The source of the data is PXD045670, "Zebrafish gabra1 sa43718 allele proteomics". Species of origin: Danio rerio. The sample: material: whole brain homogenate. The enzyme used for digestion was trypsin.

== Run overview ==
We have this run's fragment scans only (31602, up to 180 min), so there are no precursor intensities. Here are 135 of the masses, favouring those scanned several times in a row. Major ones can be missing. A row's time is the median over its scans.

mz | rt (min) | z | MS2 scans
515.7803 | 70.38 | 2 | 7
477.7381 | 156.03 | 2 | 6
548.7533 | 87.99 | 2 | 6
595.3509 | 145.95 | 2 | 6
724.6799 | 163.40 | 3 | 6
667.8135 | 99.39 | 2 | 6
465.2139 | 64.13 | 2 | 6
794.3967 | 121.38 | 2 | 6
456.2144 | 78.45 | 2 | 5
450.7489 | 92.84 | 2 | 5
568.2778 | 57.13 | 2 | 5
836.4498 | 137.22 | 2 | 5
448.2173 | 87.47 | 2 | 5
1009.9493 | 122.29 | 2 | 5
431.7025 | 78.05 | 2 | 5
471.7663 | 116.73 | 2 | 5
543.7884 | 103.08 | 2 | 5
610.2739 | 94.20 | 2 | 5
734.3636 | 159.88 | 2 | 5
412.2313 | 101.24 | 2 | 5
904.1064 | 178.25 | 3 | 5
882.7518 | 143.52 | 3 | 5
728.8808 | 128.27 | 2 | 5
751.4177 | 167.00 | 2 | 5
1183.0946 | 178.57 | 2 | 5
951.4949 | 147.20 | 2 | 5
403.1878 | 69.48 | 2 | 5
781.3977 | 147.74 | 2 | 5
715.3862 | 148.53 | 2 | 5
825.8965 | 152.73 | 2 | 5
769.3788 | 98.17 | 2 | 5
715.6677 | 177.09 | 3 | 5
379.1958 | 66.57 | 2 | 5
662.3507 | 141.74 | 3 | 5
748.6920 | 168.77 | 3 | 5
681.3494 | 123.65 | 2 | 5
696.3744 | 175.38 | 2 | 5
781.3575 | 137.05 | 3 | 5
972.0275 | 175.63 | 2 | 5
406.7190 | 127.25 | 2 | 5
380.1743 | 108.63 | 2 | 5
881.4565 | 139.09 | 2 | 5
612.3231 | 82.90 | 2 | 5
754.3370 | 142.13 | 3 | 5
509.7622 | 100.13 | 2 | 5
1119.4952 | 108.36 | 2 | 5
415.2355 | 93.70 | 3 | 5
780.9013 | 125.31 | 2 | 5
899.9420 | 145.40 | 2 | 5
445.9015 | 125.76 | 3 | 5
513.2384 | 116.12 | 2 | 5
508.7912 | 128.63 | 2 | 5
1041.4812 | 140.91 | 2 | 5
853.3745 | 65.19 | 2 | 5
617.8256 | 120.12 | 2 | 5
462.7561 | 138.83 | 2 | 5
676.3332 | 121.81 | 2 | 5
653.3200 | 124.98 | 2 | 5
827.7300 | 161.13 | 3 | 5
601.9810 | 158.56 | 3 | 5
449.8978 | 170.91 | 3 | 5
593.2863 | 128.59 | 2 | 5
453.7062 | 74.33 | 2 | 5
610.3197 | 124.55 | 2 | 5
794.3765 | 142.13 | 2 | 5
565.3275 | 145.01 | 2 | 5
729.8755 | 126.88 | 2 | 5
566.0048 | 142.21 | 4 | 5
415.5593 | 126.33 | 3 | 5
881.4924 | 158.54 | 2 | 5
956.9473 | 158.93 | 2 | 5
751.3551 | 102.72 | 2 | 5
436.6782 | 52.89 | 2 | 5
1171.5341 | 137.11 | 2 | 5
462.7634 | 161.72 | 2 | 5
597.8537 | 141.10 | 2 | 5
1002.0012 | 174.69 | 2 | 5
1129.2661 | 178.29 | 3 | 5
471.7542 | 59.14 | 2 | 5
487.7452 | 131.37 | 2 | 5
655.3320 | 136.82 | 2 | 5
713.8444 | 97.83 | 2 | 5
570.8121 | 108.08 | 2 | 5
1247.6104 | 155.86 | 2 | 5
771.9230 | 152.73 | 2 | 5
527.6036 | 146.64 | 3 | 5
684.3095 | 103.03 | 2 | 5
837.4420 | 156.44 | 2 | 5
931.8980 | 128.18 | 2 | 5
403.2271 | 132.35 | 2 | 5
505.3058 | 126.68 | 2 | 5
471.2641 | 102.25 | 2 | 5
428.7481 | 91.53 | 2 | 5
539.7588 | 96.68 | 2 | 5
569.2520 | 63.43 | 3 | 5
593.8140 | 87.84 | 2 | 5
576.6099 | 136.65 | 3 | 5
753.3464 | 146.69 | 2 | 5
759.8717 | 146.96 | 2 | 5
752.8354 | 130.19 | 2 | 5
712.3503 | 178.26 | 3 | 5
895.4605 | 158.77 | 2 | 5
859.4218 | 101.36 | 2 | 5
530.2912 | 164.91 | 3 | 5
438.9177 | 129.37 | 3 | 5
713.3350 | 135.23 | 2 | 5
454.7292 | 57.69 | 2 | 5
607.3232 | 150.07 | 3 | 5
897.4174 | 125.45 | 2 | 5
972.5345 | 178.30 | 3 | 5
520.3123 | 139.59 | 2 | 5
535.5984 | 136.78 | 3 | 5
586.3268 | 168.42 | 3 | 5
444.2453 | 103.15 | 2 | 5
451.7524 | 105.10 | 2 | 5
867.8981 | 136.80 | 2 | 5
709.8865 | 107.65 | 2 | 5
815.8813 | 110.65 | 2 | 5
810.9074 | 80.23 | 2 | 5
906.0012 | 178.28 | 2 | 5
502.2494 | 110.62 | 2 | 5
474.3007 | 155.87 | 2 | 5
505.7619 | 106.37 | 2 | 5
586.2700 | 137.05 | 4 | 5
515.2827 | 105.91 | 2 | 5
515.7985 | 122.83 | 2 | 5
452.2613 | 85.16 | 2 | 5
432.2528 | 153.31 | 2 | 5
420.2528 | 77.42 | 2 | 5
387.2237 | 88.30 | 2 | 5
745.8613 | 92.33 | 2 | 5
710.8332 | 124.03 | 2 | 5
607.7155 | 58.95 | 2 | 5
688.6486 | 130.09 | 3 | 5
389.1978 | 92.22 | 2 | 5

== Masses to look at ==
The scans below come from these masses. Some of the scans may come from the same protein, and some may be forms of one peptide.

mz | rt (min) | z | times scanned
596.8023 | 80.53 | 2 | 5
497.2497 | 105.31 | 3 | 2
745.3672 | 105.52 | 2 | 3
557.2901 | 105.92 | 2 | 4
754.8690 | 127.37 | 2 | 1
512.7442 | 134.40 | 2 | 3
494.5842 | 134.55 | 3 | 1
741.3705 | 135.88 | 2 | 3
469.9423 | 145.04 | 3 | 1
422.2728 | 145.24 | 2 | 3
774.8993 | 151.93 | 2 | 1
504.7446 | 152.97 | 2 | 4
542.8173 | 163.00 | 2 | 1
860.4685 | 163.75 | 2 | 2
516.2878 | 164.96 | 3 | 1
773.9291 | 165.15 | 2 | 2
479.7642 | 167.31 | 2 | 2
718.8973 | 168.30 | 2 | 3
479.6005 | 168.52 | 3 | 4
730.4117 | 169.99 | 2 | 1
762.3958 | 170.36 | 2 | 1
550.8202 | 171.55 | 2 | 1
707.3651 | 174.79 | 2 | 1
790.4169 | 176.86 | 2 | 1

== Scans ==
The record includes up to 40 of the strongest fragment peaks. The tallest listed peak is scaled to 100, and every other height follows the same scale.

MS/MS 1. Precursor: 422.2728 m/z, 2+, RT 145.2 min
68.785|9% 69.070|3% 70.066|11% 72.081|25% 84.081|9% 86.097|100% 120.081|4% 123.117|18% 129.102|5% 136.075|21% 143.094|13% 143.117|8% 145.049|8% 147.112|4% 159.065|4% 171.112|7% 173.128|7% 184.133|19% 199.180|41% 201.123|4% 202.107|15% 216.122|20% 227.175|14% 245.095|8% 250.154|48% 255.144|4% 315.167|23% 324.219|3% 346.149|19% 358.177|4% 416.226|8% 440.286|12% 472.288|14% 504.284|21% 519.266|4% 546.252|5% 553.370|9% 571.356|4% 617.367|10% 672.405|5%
Top candidate: IILPM(+15.99)IK (0.98)
Peak annotations:
- y1, 147.112
- y4, 504.284
- y5, 617.367
- b2, 227.175
- y1-H2O, 129.102
- y4-CH4SO, 440.286
- y5-CH4SO, 553.370
- a2, 199.180
- internal LPM(+15.99), 358.177
- imm(P), 70.066
- imm(K-NH3), 84.081
- imm(L/I), 86.097

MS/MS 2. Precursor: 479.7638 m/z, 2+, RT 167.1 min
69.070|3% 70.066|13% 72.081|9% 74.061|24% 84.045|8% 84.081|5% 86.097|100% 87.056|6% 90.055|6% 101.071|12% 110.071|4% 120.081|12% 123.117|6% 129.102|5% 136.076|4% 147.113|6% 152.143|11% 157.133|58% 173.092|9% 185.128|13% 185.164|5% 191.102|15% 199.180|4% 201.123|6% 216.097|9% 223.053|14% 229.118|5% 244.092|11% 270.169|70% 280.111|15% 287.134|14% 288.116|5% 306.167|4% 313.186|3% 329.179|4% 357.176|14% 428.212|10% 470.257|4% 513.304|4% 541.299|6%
Top candidate: AIQDLLNTA (0.99)
Peak annotations:
- y1, 90.055
- y2, 191.102
- b2, 185.128
- b3, 313.186
- b4, 428.212
- b5, 541.299
- y2-H2O, 173.092
- y3-H2O, 287.134
- y3-NH3, 288.116
- y5-H2O, 513.304
- a2, 157.133
- internal DL-CO, 201.123
- internal NT, 216.097
- internal DL, 229.118
- internal QD, 244.092
- internal LNT, 329.179
- internal IQD, 357.176
- internal IQDL, 470.257
- imm(T), 74.061
- imm(Q-NH3), 84.045
- imm(L/I), 86.097
- imm(N), 87.056
- imm(Q), 101.071

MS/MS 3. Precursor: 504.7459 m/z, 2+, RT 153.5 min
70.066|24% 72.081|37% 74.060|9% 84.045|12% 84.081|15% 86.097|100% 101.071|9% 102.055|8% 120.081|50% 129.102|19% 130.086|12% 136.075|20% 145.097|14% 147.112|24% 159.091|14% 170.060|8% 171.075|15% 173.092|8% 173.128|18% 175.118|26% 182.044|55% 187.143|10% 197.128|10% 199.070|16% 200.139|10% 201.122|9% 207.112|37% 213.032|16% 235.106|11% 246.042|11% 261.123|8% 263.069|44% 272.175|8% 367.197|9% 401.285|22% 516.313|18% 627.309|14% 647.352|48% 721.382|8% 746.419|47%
Top candidate: DM(+15.99)VMDLIR (0.99)
Peak annotations:
- y1, 175.118
- y3, 401.285
- y4, 516.313
- y5, 647.352
- y6, 746.419
- b2, 263.069
- b2-CH4SO, 199.070
- imm(V), 72.081
- imm(L/I), 86.097

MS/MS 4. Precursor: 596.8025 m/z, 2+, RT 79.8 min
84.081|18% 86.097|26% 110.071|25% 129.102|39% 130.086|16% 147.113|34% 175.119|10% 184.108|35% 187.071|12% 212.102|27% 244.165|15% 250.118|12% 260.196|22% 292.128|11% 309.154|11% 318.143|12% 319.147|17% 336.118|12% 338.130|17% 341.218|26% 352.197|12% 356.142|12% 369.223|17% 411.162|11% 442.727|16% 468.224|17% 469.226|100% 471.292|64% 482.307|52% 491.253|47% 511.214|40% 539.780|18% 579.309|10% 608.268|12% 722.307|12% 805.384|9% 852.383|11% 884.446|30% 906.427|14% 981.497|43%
Top candidate: NPPPNSDPNIK (0.99)
Peak annotations:
- y1, 147.113
- y2, 260.196
- y4, 471.292
- y8, 884.446
- y8²⁺, 442.727
- y9, 981.497
- y9²⁺, 491.253
- y10²⁺, 539.780
- b2, 212.102
- b3, 309.154
- b7, 722.307
- y1-H2O, 129.102
- y1-NH3, 130.086
- b3-NH3, 292.128
- a2, 184.108
- internal PPNSD, 511.214
- internal PPPNSD, 608.268
- imm(K-NH3), 84.081
- imm(L/I), 86.097

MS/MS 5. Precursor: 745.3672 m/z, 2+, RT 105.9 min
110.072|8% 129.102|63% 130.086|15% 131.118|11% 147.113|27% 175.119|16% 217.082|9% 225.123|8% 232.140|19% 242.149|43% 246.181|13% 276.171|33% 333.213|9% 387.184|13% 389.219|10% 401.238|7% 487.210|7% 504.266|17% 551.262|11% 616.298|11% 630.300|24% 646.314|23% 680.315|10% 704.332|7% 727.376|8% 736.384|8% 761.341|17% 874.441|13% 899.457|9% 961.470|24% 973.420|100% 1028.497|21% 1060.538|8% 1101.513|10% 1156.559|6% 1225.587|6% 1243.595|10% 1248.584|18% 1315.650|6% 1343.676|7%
Top candidate: IQFKPDDGSTPER (0.99)
Peak annotations:
- y1, 175.119
- y6, 646.314
- y7, 761.341
- y9, 973.420
- y9²⁺, 487.210
- y10, 1101.513
- y10²⁺, 551.262
- y11, 1248.584
- b2, 242.149
- b3, 389.219
- y12-NH3²⁺, 680.315
- b2-NH3, 225.123
Looks chimeric with: SEELRGNLEQSVK, charge 2, m/z 744.89; its peaks: y1 147.113, b2 217.082, y2 246.181, y3 333.213, b8 899.457, b9 1028.497, b10 1156.559, b11 1243.595

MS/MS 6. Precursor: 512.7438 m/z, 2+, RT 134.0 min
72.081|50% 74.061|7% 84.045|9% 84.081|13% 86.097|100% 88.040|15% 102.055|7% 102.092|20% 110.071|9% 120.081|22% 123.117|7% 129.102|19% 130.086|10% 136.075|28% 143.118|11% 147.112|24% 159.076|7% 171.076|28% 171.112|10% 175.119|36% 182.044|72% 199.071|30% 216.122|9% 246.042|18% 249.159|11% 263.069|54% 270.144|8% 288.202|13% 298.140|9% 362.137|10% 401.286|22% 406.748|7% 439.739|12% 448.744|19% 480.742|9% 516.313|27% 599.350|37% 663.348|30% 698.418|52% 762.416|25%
Relative to scan 3, this peptide measures about 16.00 Da heavier. The peaks in common include scan 3's b2, y1, y3 and y4. Moved by the same mass: that scan's y5 to 663.348, y6 to 762.416.
Top candidate: DM(+15.99)VM(+15.99)DLIR (0.99)
Peak annotations:
- y1, 175.119
- y2, 288.202
- y3, 401.286
- y4, 516.313
- y5, 663.348
- y6, 762.416
- b2, 263.069
- b3, 362.137
- y5-CH4SO, 599.350
- y6-CH4SO, 698.418
- b2-CH4SO, 199.071
- b3-CH4SO, 298.140
- a1, 88.040
- parent-CH4SO²⁺, 480.742
- imm(V), 72.081
- imm(L/I), 86.097

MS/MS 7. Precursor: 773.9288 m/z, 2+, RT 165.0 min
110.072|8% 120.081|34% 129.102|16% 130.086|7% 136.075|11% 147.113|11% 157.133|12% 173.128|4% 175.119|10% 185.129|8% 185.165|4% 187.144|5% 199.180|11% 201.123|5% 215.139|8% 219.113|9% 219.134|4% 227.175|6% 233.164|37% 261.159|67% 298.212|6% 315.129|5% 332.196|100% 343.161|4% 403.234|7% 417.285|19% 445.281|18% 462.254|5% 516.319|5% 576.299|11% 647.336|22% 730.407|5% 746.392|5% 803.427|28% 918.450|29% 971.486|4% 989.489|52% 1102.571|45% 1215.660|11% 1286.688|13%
Top candidate: IFAIIADGVANESVK (0.99)
Peak annotations:
- y1, 147.113
- y4, 462.254
- y5, 576.299
- y6, 647.336
- y8, 803.427
- y9, 918.450
- y10, 989.489
- y11, 1102.571
- y12, 1215.660
- y13, 1286.688
- b2, 261.159
- b3, 332.196
- b4, 445.281
- y1-H2O, 129.102
- y1-NH3, 130.086
- y10-H2O, 971.486
- a2, 233.164
- a4, 417.285
- internal AI-CO, 157.133
- internal AI, 185.129
- internal II-CO, 199.180
- internal FA, 219.113
- internal II, 227.175
- internal AII, 298.212
- internal ANE, 315.129
- internal ADGV, 343.161
- imm(F), 120.081

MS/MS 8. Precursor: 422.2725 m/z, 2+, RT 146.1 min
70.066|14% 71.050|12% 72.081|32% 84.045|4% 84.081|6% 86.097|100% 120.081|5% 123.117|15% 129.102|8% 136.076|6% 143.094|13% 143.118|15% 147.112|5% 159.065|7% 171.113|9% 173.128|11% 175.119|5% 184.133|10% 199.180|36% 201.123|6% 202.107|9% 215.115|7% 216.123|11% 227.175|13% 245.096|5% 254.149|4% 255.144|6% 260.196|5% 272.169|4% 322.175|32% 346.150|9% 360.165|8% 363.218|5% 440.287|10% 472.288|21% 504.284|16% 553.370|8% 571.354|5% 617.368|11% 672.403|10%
Same precursor as scan 1. Recurring here: that scan's b2, y1, y4 and y5.
Top candidate: IILPM(+15.99)IK (0.99)
Peak annotations:
- y1, 147.112
- y2, 260.196
- y4, 504.284
- y5, 617.368
- b2, 227.175
- y1-H2O, 129.102
- y4-CH4SO, 440.287
- y5-CH4SO, 553.370
- a2, 199.180
- imm(P), 70.066
- imm(K-NH3), 84.081
- imm(L/I), 86.097

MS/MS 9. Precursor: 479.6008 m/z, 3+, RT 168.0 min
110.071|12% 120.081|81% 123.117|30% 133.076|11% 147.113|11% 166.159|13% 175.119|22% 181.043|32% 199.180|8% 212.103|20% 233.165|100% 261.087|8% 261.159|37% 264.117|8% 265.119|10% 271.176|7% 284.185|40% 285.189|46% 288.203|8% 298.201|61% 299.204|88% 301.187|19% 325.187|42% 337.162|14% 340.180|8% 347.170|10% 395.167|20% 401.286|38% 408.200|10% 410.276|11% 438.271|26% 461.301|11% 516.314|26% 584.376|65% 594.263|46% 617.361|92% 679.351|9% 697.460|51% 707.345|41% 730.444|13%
Top candidate: AQHAADIITDLLR (0.99)
Peak annotations:
- y1, 175.119
- y2, 288.203
- y3, 401.286
- y4, 516.314
- y5, 617.361
- y6, 730.444
- b3, 337.162
- b4, 408.200
- b6, 594.263
- b7, 707.345
- y2-NH3, 271.176
- a7, 679.351
- internal HAAD, 395.167
- imm(H), 110.071

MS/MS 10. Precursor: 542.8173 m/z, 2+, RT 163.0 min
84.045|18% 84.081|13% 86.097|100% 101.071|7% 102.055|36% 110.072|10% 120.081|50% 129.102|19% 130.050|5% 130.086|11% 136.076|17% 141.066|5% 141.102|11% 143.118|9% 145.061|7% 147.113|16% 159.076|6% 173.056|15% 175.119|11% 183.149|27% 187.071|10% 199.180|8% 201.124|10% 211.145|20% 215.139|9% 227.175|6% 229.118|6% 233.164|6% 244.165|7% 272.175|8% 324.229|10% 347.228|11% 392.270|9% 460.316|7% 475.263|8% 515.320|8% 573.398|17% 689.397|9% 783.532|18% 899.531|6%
Top candidate: DGEPILISLK (0.99)
Peak annotations:
- y1, 147.113
- y3, 347.228
- y4, 460.316
- y5, 573.398
- y7, 783.532
- y7²⁺, 392.270
- b2, 173.056
- y1-H2O, 129.102
- y1-NH3, 130.086
- a2, 145.061
- internal PIL, 324.229
- imm(E-H2O), 84.045
- imm(K-NH3), 84.081
- imm(L/I), 86.097
- imm(E), 102.055

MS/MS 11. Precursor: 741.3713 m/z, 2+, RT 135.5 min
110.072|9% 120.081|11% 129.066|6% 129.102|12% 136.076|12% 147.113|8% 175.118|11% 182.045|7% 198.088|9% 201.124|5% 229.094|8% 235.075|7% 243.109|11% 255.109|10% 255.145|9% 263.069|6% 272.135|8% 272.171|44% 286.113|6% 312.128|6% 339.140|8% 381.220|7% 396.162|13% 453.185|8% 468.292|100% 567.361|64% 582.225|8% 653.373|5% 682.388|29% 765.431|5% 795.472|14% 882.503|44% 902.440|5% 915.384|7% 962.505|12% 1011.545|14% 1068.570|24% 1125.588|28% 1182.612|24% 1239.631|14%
Top candidate: AGGGGGGGESLDVPVPR (0.99)
Peak annotations:
- y1, 175.118
- y2, 272.171
- y4, 468.292
- y5, 567.361
- y6, 682.388
- y7, 795.472
- y8, 882.503
- y9, 1011.545
- y10, 1068.570
- y11, 1125.588
- y12, 1182.612
- y13, 1239.631
- b2, 129.066
- b4, 243.109
- b12, 915.384
- y2-NH3, 255.145
- b6-H2O, 339.140
- b7-H2O, 396.162
- b8-H2O, 453.185
- b9-H2O, 582.225
- internal SL, 201.124
- internal GGGG, 229.094

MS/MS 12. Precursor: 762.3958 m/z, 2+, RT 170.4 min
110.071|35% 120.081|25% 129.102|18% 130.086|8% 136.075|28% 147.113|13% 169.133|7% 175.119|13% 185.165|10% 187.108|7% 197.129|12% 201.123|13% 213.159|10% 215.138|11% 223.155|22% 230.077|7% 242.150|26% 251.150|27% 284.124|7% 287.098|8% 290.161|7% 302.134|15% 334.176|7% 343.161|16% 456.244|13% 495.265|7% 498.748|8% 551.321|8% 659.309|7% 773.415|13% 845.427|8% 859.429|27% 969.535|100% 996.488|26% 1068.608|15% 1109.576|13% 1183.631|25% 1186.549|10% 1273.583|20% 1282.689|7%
Top candidate: VSDILHSIFSSYR (0.99)
Peak annotations:
- y1, 175.119
- y5, 659.309
- y7, 859.429
- y8, 996.488
- y8²⁺, 498.748
- y9, 1109.576
- b2, 187.108
- b3, 302.134
- b3-H2O, 284.124
- imm(H), 110.071
- imm(F), 120.081
- imm(Y), 136.075

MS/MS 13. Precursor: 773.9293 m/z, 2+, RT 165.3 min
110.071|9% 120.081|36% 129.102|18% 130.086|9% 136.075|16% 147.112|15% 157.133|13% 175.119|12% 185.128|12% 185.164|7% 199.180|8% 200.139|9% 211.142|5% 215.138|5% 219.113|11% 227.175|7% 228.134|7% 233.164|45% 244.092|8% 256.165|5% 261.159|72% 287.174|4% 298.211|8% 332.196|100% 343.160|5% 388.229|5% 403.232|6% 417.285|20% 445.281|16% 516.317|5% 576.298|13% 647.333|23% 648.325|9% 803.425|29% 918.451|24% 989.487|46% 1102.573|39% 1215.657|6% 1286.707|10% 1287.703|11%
Same precursor as scan 7 and at about the same time. Shared peaks include scan 7's y1, y5, y6, y8, y9, y10, y11 and y12.
Top candidate: IFAIIADGVANESVK (0.99)
Peak annotations:
- y1, 147.112
- y5, 576.298
- y6, 647.333
- y8, 803.425
- y9, 918.451
- y10, 989.487
- y11, 1102.573
- y12, 1215.657
- b2, 261.159
- b3, 332.196
- b4, 445.281
- y1-H2O, 129.102
- y1-NH3, 130.086
- a2, 233.164
- a4, 417.285
- internal AI-CO, 157.133
- internal AI, 185.128
- internal II-CO, 199.180
- internal FA, 219.113
- internal II, 227.175
- internal GVA, 228.134
- internal NE, 244.092
- internal AII, 298.211
- internal ADGV, 343.160
- imm(F), 120.081

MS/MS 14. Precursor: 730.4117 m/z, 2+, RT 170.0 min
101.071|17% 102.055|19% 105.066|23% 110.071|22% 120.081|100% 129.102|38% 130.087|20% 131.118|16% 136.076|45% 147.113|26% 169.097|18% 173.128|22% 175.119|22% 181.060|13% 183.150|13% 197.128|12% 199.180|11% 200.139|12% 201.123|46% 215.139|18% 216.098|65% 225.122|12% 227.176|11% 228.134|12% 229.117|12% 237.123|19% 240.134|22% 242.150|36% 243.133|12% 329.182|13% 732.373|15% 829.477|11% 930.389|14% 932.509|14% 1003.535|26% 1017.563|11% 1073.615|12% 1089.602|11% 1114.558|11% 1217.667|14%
Top candidate: AFPAALELVSSGAVK (0.60) or another sequence or form (0.40)
Peak annotations:
- y1, 147.113
- y11, 1073.615
- y1-H2O, 129.102
- y1-NH3, 130.087
- imm(E), 102.055
- imm(F), 120.081

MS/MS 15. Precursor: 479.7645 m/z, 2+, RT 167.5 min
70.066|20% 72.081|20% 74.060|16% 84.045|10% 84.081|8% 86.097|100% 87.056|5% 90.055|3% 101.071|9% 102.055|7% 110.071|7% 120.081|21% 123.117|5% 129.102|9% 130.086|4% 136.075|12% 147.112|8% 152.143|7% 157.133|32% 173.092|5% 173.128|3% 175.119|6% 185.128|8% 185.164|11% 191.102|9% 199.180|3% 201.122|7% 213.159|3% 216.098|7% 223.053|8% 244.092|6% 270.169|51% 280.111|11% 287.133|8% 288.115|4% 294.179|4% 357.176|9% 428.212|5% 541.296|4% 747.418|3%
Same precursor as scan 2 and at about the same time. Recurring here: that scan's b2, b4, b5, y1 and y2.
Top candidate: AIQDLLNTA (0.98)
Peak annotations:
- y1, 90.055
- y2, 191.102
- b2, 185.128
- b4, 428.212
- b5, 541.296
- y2-H2O, 173.092
- y3-H2O, 287.133
- y3-NH3, 288.115
- a2, 157.133
- internal IQD, 357.176
- imm(T), 74.060
- imm(Q-NH3), 84.045
- imm(L/I), 86.097
- imm(N), 87.056
- imm(Q), 101.071

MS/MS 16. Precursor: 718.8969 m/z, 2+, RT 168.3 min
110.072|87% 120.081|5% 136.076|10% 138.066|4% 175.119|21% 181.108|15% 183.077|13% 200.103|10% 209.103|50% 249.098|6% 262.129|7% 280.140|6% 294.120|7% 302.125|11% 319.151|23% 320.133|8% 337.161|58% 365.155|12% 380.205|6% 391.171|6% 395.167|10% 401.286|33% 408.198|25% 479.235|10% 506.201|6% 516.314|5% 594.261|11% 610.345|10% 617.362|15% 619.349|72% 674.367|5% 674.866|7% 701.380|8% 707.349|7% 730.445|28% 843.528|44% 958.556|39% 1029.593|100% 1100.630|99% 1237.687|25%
Same neutral mass as scan 9, in a different charge state and at about the same time. The peaks in common include scan 9's b4, b6, b7, y1, y3, y4, y5 and y6.
Top candidate: AQHAADIITDLLR (0.99)
Peak annotations:
- y1, 175.119
- y3, 401.286
- y4, 516.314
- y5, 617.362
- y6, 730.445
- y7, 843.528
- y8, 958.556
- y9, 1029.593
- y10, 1100.630
- y11, 1237.687
- y11²⁺, 619.349
- b2, 200.103
- b3, 337.161
- b4, 408.198
- b5, 479.235
- b6, 594.261
- b7, 707.349
- y11-H2O²⁺, 610.345
- y12-H2O²⁺, 674.367
- y12-NH3²⁺, 674.866
- b2-NH3, 183.077
- b3-H2O, 319.151
- b3-NH3, 320.133
- b4-NH3, 391.171
- a4, 380.205
- internal HA-CO, 181.108
- internal HA, 209.103
- internal HAA, 280.140
- internal HAAD, 395.167
- imm(H), 110.072

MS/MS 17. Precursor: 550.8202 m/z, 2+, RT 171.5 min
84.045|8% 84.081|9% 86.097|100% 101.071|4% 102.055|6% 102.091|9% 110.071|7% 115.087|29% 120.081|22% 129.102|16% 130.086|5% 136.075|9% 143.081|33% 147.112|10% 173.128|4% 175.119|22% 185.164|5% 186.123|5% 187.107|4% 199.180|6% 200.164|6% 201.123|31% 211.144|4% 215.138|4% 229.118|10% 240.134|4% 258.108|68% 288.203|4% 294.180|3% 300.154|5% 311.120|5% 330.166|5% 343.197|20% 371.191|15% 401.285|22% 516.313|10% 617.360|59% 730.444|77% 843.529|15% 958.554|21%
Compared with scan 16, this peptide measures about 336.15 Da lighter. The peaks in common include that scan's y1, y3, y4, y5, y6, y7 and y8. Shifted by that mass: scan 16's b5 to 143.081 (b2 here), b6 to 258.108 (b3 here), b7 to 371.191 (b4 here).
Top candidate: AADIITDLLR (0.99)
Peak annotations:
- y1, 175.119
- y2, 288.203
- y3, 401.285
- y4, 516.313
- y5, 617.360
- y6, 730.444
- y7, 843.529
- y8, 958.554
- b2, 143.081
- b3, 258.108
- b4, 371.191
- a2, 115.087
- a4, 343.197
- internal DI-CO, 201.123
- internal IT, 215.138
- internal DI, 229.118
- internal ADI, 300.154
- internal ITD, 330.166
- imm(L/I), 86.097

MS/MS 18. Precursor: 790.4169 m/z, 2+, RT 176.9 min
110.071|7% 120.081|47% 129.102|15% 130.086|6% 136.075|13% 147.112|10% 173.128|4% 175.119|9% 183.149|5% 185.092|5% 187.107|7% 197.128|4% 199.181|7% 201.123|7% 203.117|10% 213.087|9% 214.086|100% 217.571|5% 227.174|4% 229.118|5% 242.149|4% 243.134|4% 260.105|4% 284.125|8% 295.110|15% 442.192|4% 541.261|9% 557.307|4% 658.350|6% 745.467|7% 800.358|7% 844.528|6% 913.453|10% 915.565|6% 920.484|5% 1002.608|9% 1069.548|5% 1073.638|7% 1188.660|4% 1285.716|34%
Top candidate: FM(+15.99)PDASAVMQLLLK (0.99)
Peak annotations:
- y1, 147.112
- y6, 745.467
- y7, 844.528
- y8, 915.565
- y9, 1002.608
- y10, 1073.638
- y11, 1188.660
- y12, 1285.716
- b2, 295.110
- y1-H2O, 129.102
- y1-NH3, 130.086
- internal PDA, 284.125
- internal PDASA, 442.192
- internal PDASAV, 541.261
- imm(F), 120.081

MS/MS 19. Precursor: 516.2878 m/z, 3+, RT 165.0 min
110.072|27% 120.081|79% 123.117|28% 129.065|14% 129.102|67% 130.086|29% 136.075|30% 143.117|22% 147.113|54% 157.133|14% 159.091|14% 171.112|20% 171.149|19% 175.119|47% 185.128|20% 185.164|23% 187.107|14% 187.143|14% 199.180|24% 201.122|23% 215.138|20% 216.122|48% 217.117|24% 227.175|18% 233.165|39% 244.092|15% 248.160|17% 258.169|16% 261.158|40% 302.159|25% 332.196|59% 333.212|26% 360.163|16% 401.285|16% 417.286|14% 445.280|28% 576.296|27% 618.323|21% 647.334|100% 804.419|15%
Same neutral mass as scan 7, at another charge and at about the same time. Shared peaks include that scan's b2, b3, b4, y1, y5 and y6.
Top candidate: IFAIIADGVANESVK (0.99)
Peak annotations:
- y1, 147.113
- y3, 333.212
- y5, 576.296
- y6, 647.334
- b2, 261.158
- b3, 332.196
- b4, 445.280
- y1-H2O, 129.102
- y1-NH3, 130.086
- a2, 233.165
- a4, 417.286
- internal VA-CO, 143.117
- internal AI-CO, 157.133
- internal VA, 171.112
- internal AI, 185.128
- internal SV, 187.107
- internal II-CO, 199.180
- internal II, 227.175
- internal NE, 244.092
- imm(F), 120.081

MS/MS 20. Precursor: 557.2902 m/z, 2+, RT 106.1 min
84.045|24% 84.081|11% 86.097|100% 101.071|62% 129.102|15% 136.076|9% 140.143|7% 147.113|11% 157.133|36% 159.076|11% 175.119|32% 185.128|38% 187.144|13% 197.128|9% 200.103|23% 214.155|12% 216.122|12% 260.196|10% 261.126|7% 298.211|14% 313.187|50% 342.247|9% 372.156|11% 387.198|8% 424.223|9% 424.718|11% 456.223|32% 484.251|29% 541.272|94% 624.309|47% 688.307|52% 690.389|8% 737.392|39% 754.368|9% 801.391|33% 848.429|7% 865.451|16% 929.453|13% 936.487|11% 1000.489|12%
Top candidate: IAQIM(+15.99)GPPDR (0.99)
Peak annotations:
- y1, 175.119
- y3, 387.198
- y4, 484.251
- y5, 541.272
- y6, 688.307
- y7, 801.391
- y8, 929.453
- y9, 1000.489
- b2, 185.128
- b3, 313.187
- y6-CH4SO, 624.309
- y7-CH4SO, 737.392
- y8-CH4SO, 865.451
- y8-H2O²⁺, 456.223
- y9-CH4SO, 936.487
- a2, 157.133
- internal AQ, 200.103
- internal IM(+15.99), 261.126
- imm(Q-NH3), 84.045
- imm(L/I), 86.097
- imm(Q), 101.071

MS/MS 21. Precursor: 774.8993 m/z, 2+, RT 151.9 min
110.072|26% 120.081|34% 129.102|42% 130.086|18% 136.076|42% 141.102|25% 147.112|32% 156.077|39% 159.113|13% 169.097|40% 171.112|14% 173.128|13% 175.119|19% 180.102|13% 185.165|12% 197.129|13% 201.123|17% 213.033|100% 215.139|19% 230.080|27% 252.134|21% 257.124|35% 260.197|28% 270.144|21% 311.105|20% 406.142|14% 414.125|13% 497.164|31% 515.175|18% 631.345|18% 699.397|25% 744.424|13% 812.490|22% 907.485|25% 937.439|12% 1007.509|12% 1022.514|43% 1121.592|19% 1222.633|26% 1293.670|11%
Top candidate: SAPATVDYLANADLK (0.99)
Peak annotations:
- y1, 147.112
- y2, 260.197
- y6, 631.345
- y7, 744.424
- y8, 907.485
- y9, 1022.514
- y10, 1121.592
- y11, 1222.633
- y12, 1293.670
- y1-H2O, 129.102
- y1-NH3, 130.086
- internal PAT-H2O, 252.134
- internal ANA, 257.124
- internal PAT, 270.144
- imm(Y), 136.076

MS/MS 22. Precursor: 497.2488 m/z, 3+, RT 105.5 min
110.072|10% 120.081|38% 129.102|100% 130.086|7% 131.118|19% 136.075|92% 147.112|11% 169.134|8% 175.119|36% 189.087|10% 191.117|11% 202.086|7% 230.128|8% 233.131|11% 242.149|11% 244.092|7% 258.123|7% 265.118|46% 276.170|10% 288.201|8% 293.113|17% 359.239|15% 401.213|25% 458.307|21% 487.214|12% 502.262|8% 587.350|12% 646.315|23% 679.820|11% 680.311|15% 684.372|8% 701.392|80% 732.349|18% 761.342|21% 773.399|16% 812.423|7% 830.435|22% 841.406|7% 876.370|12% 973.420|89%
Same neutral mass as scan 5, at another charge and at about the same time. Shared peaks include scan 5's b2, y1, y6, y7, y9 and y9²⁺.
Top candidate: IQFKPDDGSTPER (0.99)
Peak annotations:
- y1, 175.119
- y3, 401.213
- y4, 502.262
- y6, 646.315
- y7, 761.342
- y8, 876.370
- y9, 973.420
- y9²⁺, 487.214
- b2, 242.149
- y12-H2O²⁺, 679.820
- y12-NH3²⁺, 680.311
- imm(F), 120.081

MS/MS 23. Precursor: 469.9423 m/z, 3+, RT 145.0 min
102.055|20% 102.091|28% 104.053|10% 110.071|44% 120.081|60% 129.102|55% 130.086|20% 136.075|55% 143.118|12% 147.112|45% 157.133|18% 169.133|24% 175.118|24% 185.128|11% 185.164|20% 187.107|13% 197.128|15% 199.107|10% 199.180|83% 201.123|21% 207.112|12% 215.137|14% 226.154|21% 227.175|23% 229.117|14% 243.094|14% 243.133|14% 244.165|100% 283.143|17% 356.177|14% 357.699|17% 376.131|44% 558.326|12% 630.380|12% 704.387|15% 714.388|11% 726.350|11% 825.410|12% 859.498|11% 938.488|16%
Top candidate: LLANHFQVQIPK (0.90)
Peak annotations:
- y1, 147.112
- y2, 244.165
- y7, 859.498
- b2, 227.175
- y1-H2O, 129.102
- y1-NH3, 130.086
- y2-H2O, 226.154
- a2, 199.180
- imm(H), 110.071
- imm(F), 120.081

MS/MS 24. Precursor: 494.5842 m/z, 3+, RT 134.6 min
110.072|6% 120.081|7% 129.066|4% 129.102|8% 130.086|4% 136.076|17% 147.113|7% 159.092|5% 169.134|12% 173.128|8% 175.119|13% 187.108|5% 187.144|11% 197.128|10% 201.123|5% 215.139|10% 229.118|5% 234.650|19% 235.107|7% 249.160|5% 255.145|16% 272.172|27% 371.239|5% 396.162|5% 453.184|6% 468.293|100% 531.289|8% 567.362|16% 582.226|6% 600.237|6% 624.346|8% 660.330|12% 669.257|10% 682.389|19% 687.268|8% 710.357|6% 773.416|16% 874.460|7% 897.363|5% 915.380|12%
Same neutral mass as scan 11, in a different charge state. Recurring here: scan 11's b2, b12, y1, y2, y4, y5 and y6.
Top candidate: AGGGGGGGESLDVPVPR (0.99)
Peak annotations:
- y1, 175.119
- y2, 272.172
- y3, 371.239
- y4, 468.293
- y4²⁺, 234.650
- y5, 567.362
- y6, 682.389
- b2, 129.066
- b9, 600.237
- b10, 687.268
- b12, 915.380
- y2-NH3, 255.145
- b7-H2O, 396.162
- b8-H2O, 453.184
- b9-H2O, 582.226
- b10-H2O, 669.257
- b12-H2O, 897.363
- internal VP-CO, 169.134
- internal SL-CO, 173.128
- internal VP, 197.128
- internal SL, 201.123
- internal LD, 229.118

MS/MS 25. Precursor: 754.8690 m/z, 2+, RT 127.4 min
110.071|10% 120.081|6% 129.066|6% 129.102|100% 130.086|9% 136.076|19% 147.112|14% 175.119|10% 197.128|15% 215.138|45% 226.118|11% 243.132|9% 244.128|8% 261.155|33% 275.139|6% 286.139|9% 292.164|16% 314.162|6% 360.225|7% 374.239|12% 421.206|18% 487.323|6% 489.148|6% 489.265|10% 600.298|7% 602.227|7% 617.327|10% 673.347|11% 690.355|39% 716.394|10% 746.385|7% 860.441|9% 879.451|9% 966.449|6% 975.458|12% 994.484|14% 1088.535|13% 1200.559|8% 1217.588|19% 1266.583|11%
Top candidate: EISGQDYVQEVNK (0.99)
Peak annotations:
- y1, 147.112
- y2, 261.155
- y3, 360.225
- y4, 489.265
- y5, 617.327
- y6, 716.394
- y7, 879.451
- y8, 994.484
- y11, 1266.583
- y12²⁺, 690.355
- b2, 243.132
- y1-H2O, 129.102
- y1-NH3, 130.086
- y2-NH3, 244.128
- y5-NH3, 600.298
- a2, 215.138
- imm(Y), 136.076

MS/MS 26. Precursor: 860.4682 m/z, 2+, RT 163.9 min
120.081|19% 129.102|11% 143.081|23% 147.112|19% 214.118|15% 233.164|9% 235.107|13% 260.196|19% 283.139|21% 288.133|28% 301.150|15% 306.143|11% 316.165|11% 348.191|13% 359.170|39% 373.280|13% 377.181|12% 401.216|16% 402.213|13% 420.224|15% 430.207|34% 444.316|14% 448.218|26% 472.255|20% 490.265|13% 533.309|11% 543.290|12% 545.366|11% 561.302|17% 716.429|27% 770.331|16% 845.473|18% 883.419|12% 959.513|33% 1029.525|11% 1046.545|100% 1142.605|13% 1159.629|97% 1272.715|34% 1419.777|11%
Top candidate: AAASFILSNEGNTALLK (0.99)
Peak annotations:
- y1, 147.112
- y2, 260.196
- y3, 373.280
- y4, 444.316
- y5, 545.366
- y7, 716.429
- y8, 845.473
- y9, 959.513
- y10, 1046.545
- y11, 1159.629
- y12, 1272.715
- y13, 1419.777
- b2, 143.081
- b3, 214.118
- b4, 301.150
- b5, 448.218
- b6, 561.302
- y1-H2O, 129.102
- y10-NH3, 1029.525
- y11-NH3, 1142.605
- b4-H2O, 283.139
- b5-H2O, 430.207
- b6-H2O, 543.290
- a5, 420.224
- a6, 533.309
- internal SF, 235.107
- internal ASF-H2O, 288.133
- internal ASF, 306.143
- internal SFI, 348.191
- internal AASF, 377.181
- imm(F), 120.081

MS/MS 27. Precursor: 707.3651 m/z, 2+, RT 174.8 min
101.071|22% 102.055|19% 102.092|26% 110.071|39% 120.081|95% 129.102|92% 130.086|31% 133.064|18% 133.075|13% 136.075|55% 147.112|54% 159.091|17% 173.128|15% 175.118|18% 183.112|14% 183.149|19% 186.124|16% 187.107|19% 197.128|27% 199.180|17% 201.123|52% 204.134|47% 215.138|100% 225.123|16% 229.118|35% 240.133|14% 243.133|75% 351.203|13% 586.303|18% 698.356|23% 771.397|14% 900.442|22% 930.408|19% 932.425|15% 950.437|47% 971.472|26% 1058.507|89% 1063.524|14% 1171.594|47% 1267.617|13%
Top candidate: KKESM(+15.99)GIC(+57.02)FIGK (0.55) or KKESM(+15.99)GIC(+57.02)IFGK (0.05) or another sequence or form (0.40)
These differ by one swap of neighbours.
Peak annotations under the best match:
- y1, 147.112
- y2, 204.134
- b8, 950.437
- b11, 1267.617
- y1-H2O, 129.102
- y1-NH3, 130.086
- y2-H2O, 186.124
- y2-NH3, 187.107
- b8-H2O, 932.425
- parent-H2O²⁺, 698.356
- imm(E), 102.055
- imm(F), 120.081

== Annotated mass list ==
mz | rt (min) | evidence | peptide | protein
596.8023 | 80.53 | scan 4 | NPPPNSDPNIK | fubp1
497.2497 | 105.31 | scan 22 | IQFKPDDGSTPER | fubp1
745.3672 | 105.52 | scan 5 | IQFKPDDGSTPER | fubp1
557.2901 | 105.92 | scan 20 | IAQIM(+15.99)GPPDR | fubp1
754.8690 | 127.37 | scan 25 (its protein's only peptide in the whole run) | EISGQDYVQEVNK | pdcl3 (rests on one peptide)
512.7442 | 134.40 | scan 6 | DM(+15.99)VM(+15.99)DLIR | fubp1
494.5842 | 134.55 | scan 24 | AGGGGGGGESLDVPVPR | fubp1
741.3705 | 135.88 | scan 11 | AGGGGGGGESLDVPVPR | fubp1
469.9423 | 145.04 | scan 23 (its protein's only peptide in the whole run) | LLANHFQVQIPK | ago4 (rests on one peptide)
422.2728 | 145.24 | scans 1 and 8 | IILPM(+15.99)IK | kpnb3
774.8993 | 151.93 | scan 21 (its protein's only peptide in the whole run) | SAPATVDYLANADLK | prxl2a (rests on one peptide)
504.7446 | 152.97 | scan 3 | DM(+15.99)VMDLIR | fubp1
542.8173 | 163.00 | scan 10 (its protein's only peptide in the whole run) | DGEPILISLK | coro1a (rests on one peptide)
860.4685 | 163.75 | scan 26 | AAASFILSNEGNTALLK | kpnb3
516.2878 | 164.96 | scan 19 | IFAIIADGVANESVK | kpnb3
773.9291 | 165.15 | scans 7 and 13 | IFAIIADGVANESVK | kpnb3
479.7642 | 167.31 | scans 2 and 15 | AIQDLLNTA | kpnb3
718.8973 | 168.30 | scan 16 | AQHAADIITDLLR | fubp1
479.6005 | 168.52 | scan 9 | AQHAADIITDLLR | fubp1
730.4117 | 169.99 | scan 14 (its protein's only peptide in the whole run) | AFPAALELVSSGAVK (uncertain) | gart, if the peptide is right (rests on one peptide)
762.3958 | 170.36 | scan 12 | VSDILHSIFSSYR | kpnb3
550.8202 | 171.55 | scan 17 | AADIITDLLR | fubp1
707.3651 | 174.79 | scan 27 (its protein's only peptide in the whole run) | KKESM(+15.99)GIC(+57.02)FIGK (uncertain) | trmu, if the peptide is right (rests on one peptide)
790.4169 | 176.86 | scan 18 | FM(+15.99)PDASAVMQLLLK | kpnb3

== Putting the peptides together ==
- Scans 1, 2, 7, 8, 12, 13, 15, 18, 19 and 26: 6 peptides of Importin-5 (kpnb3, B8JHR9). These scans cover residues 192-208, 350-356, 569-582, 838-850, 1034-1048 and 1085-1093 of its 1093 residues.
- Scans 3, 4, 5, 6, 9, 11, 16, 17, 20, 22 and 24: 7 peptides of Far upstream element-binding protein 1 isoform X1 (fubp1, A0AB32TXQ2). These scans cover residues 238-245, 260-276, 301-336 and 413-423 of its 670 residues.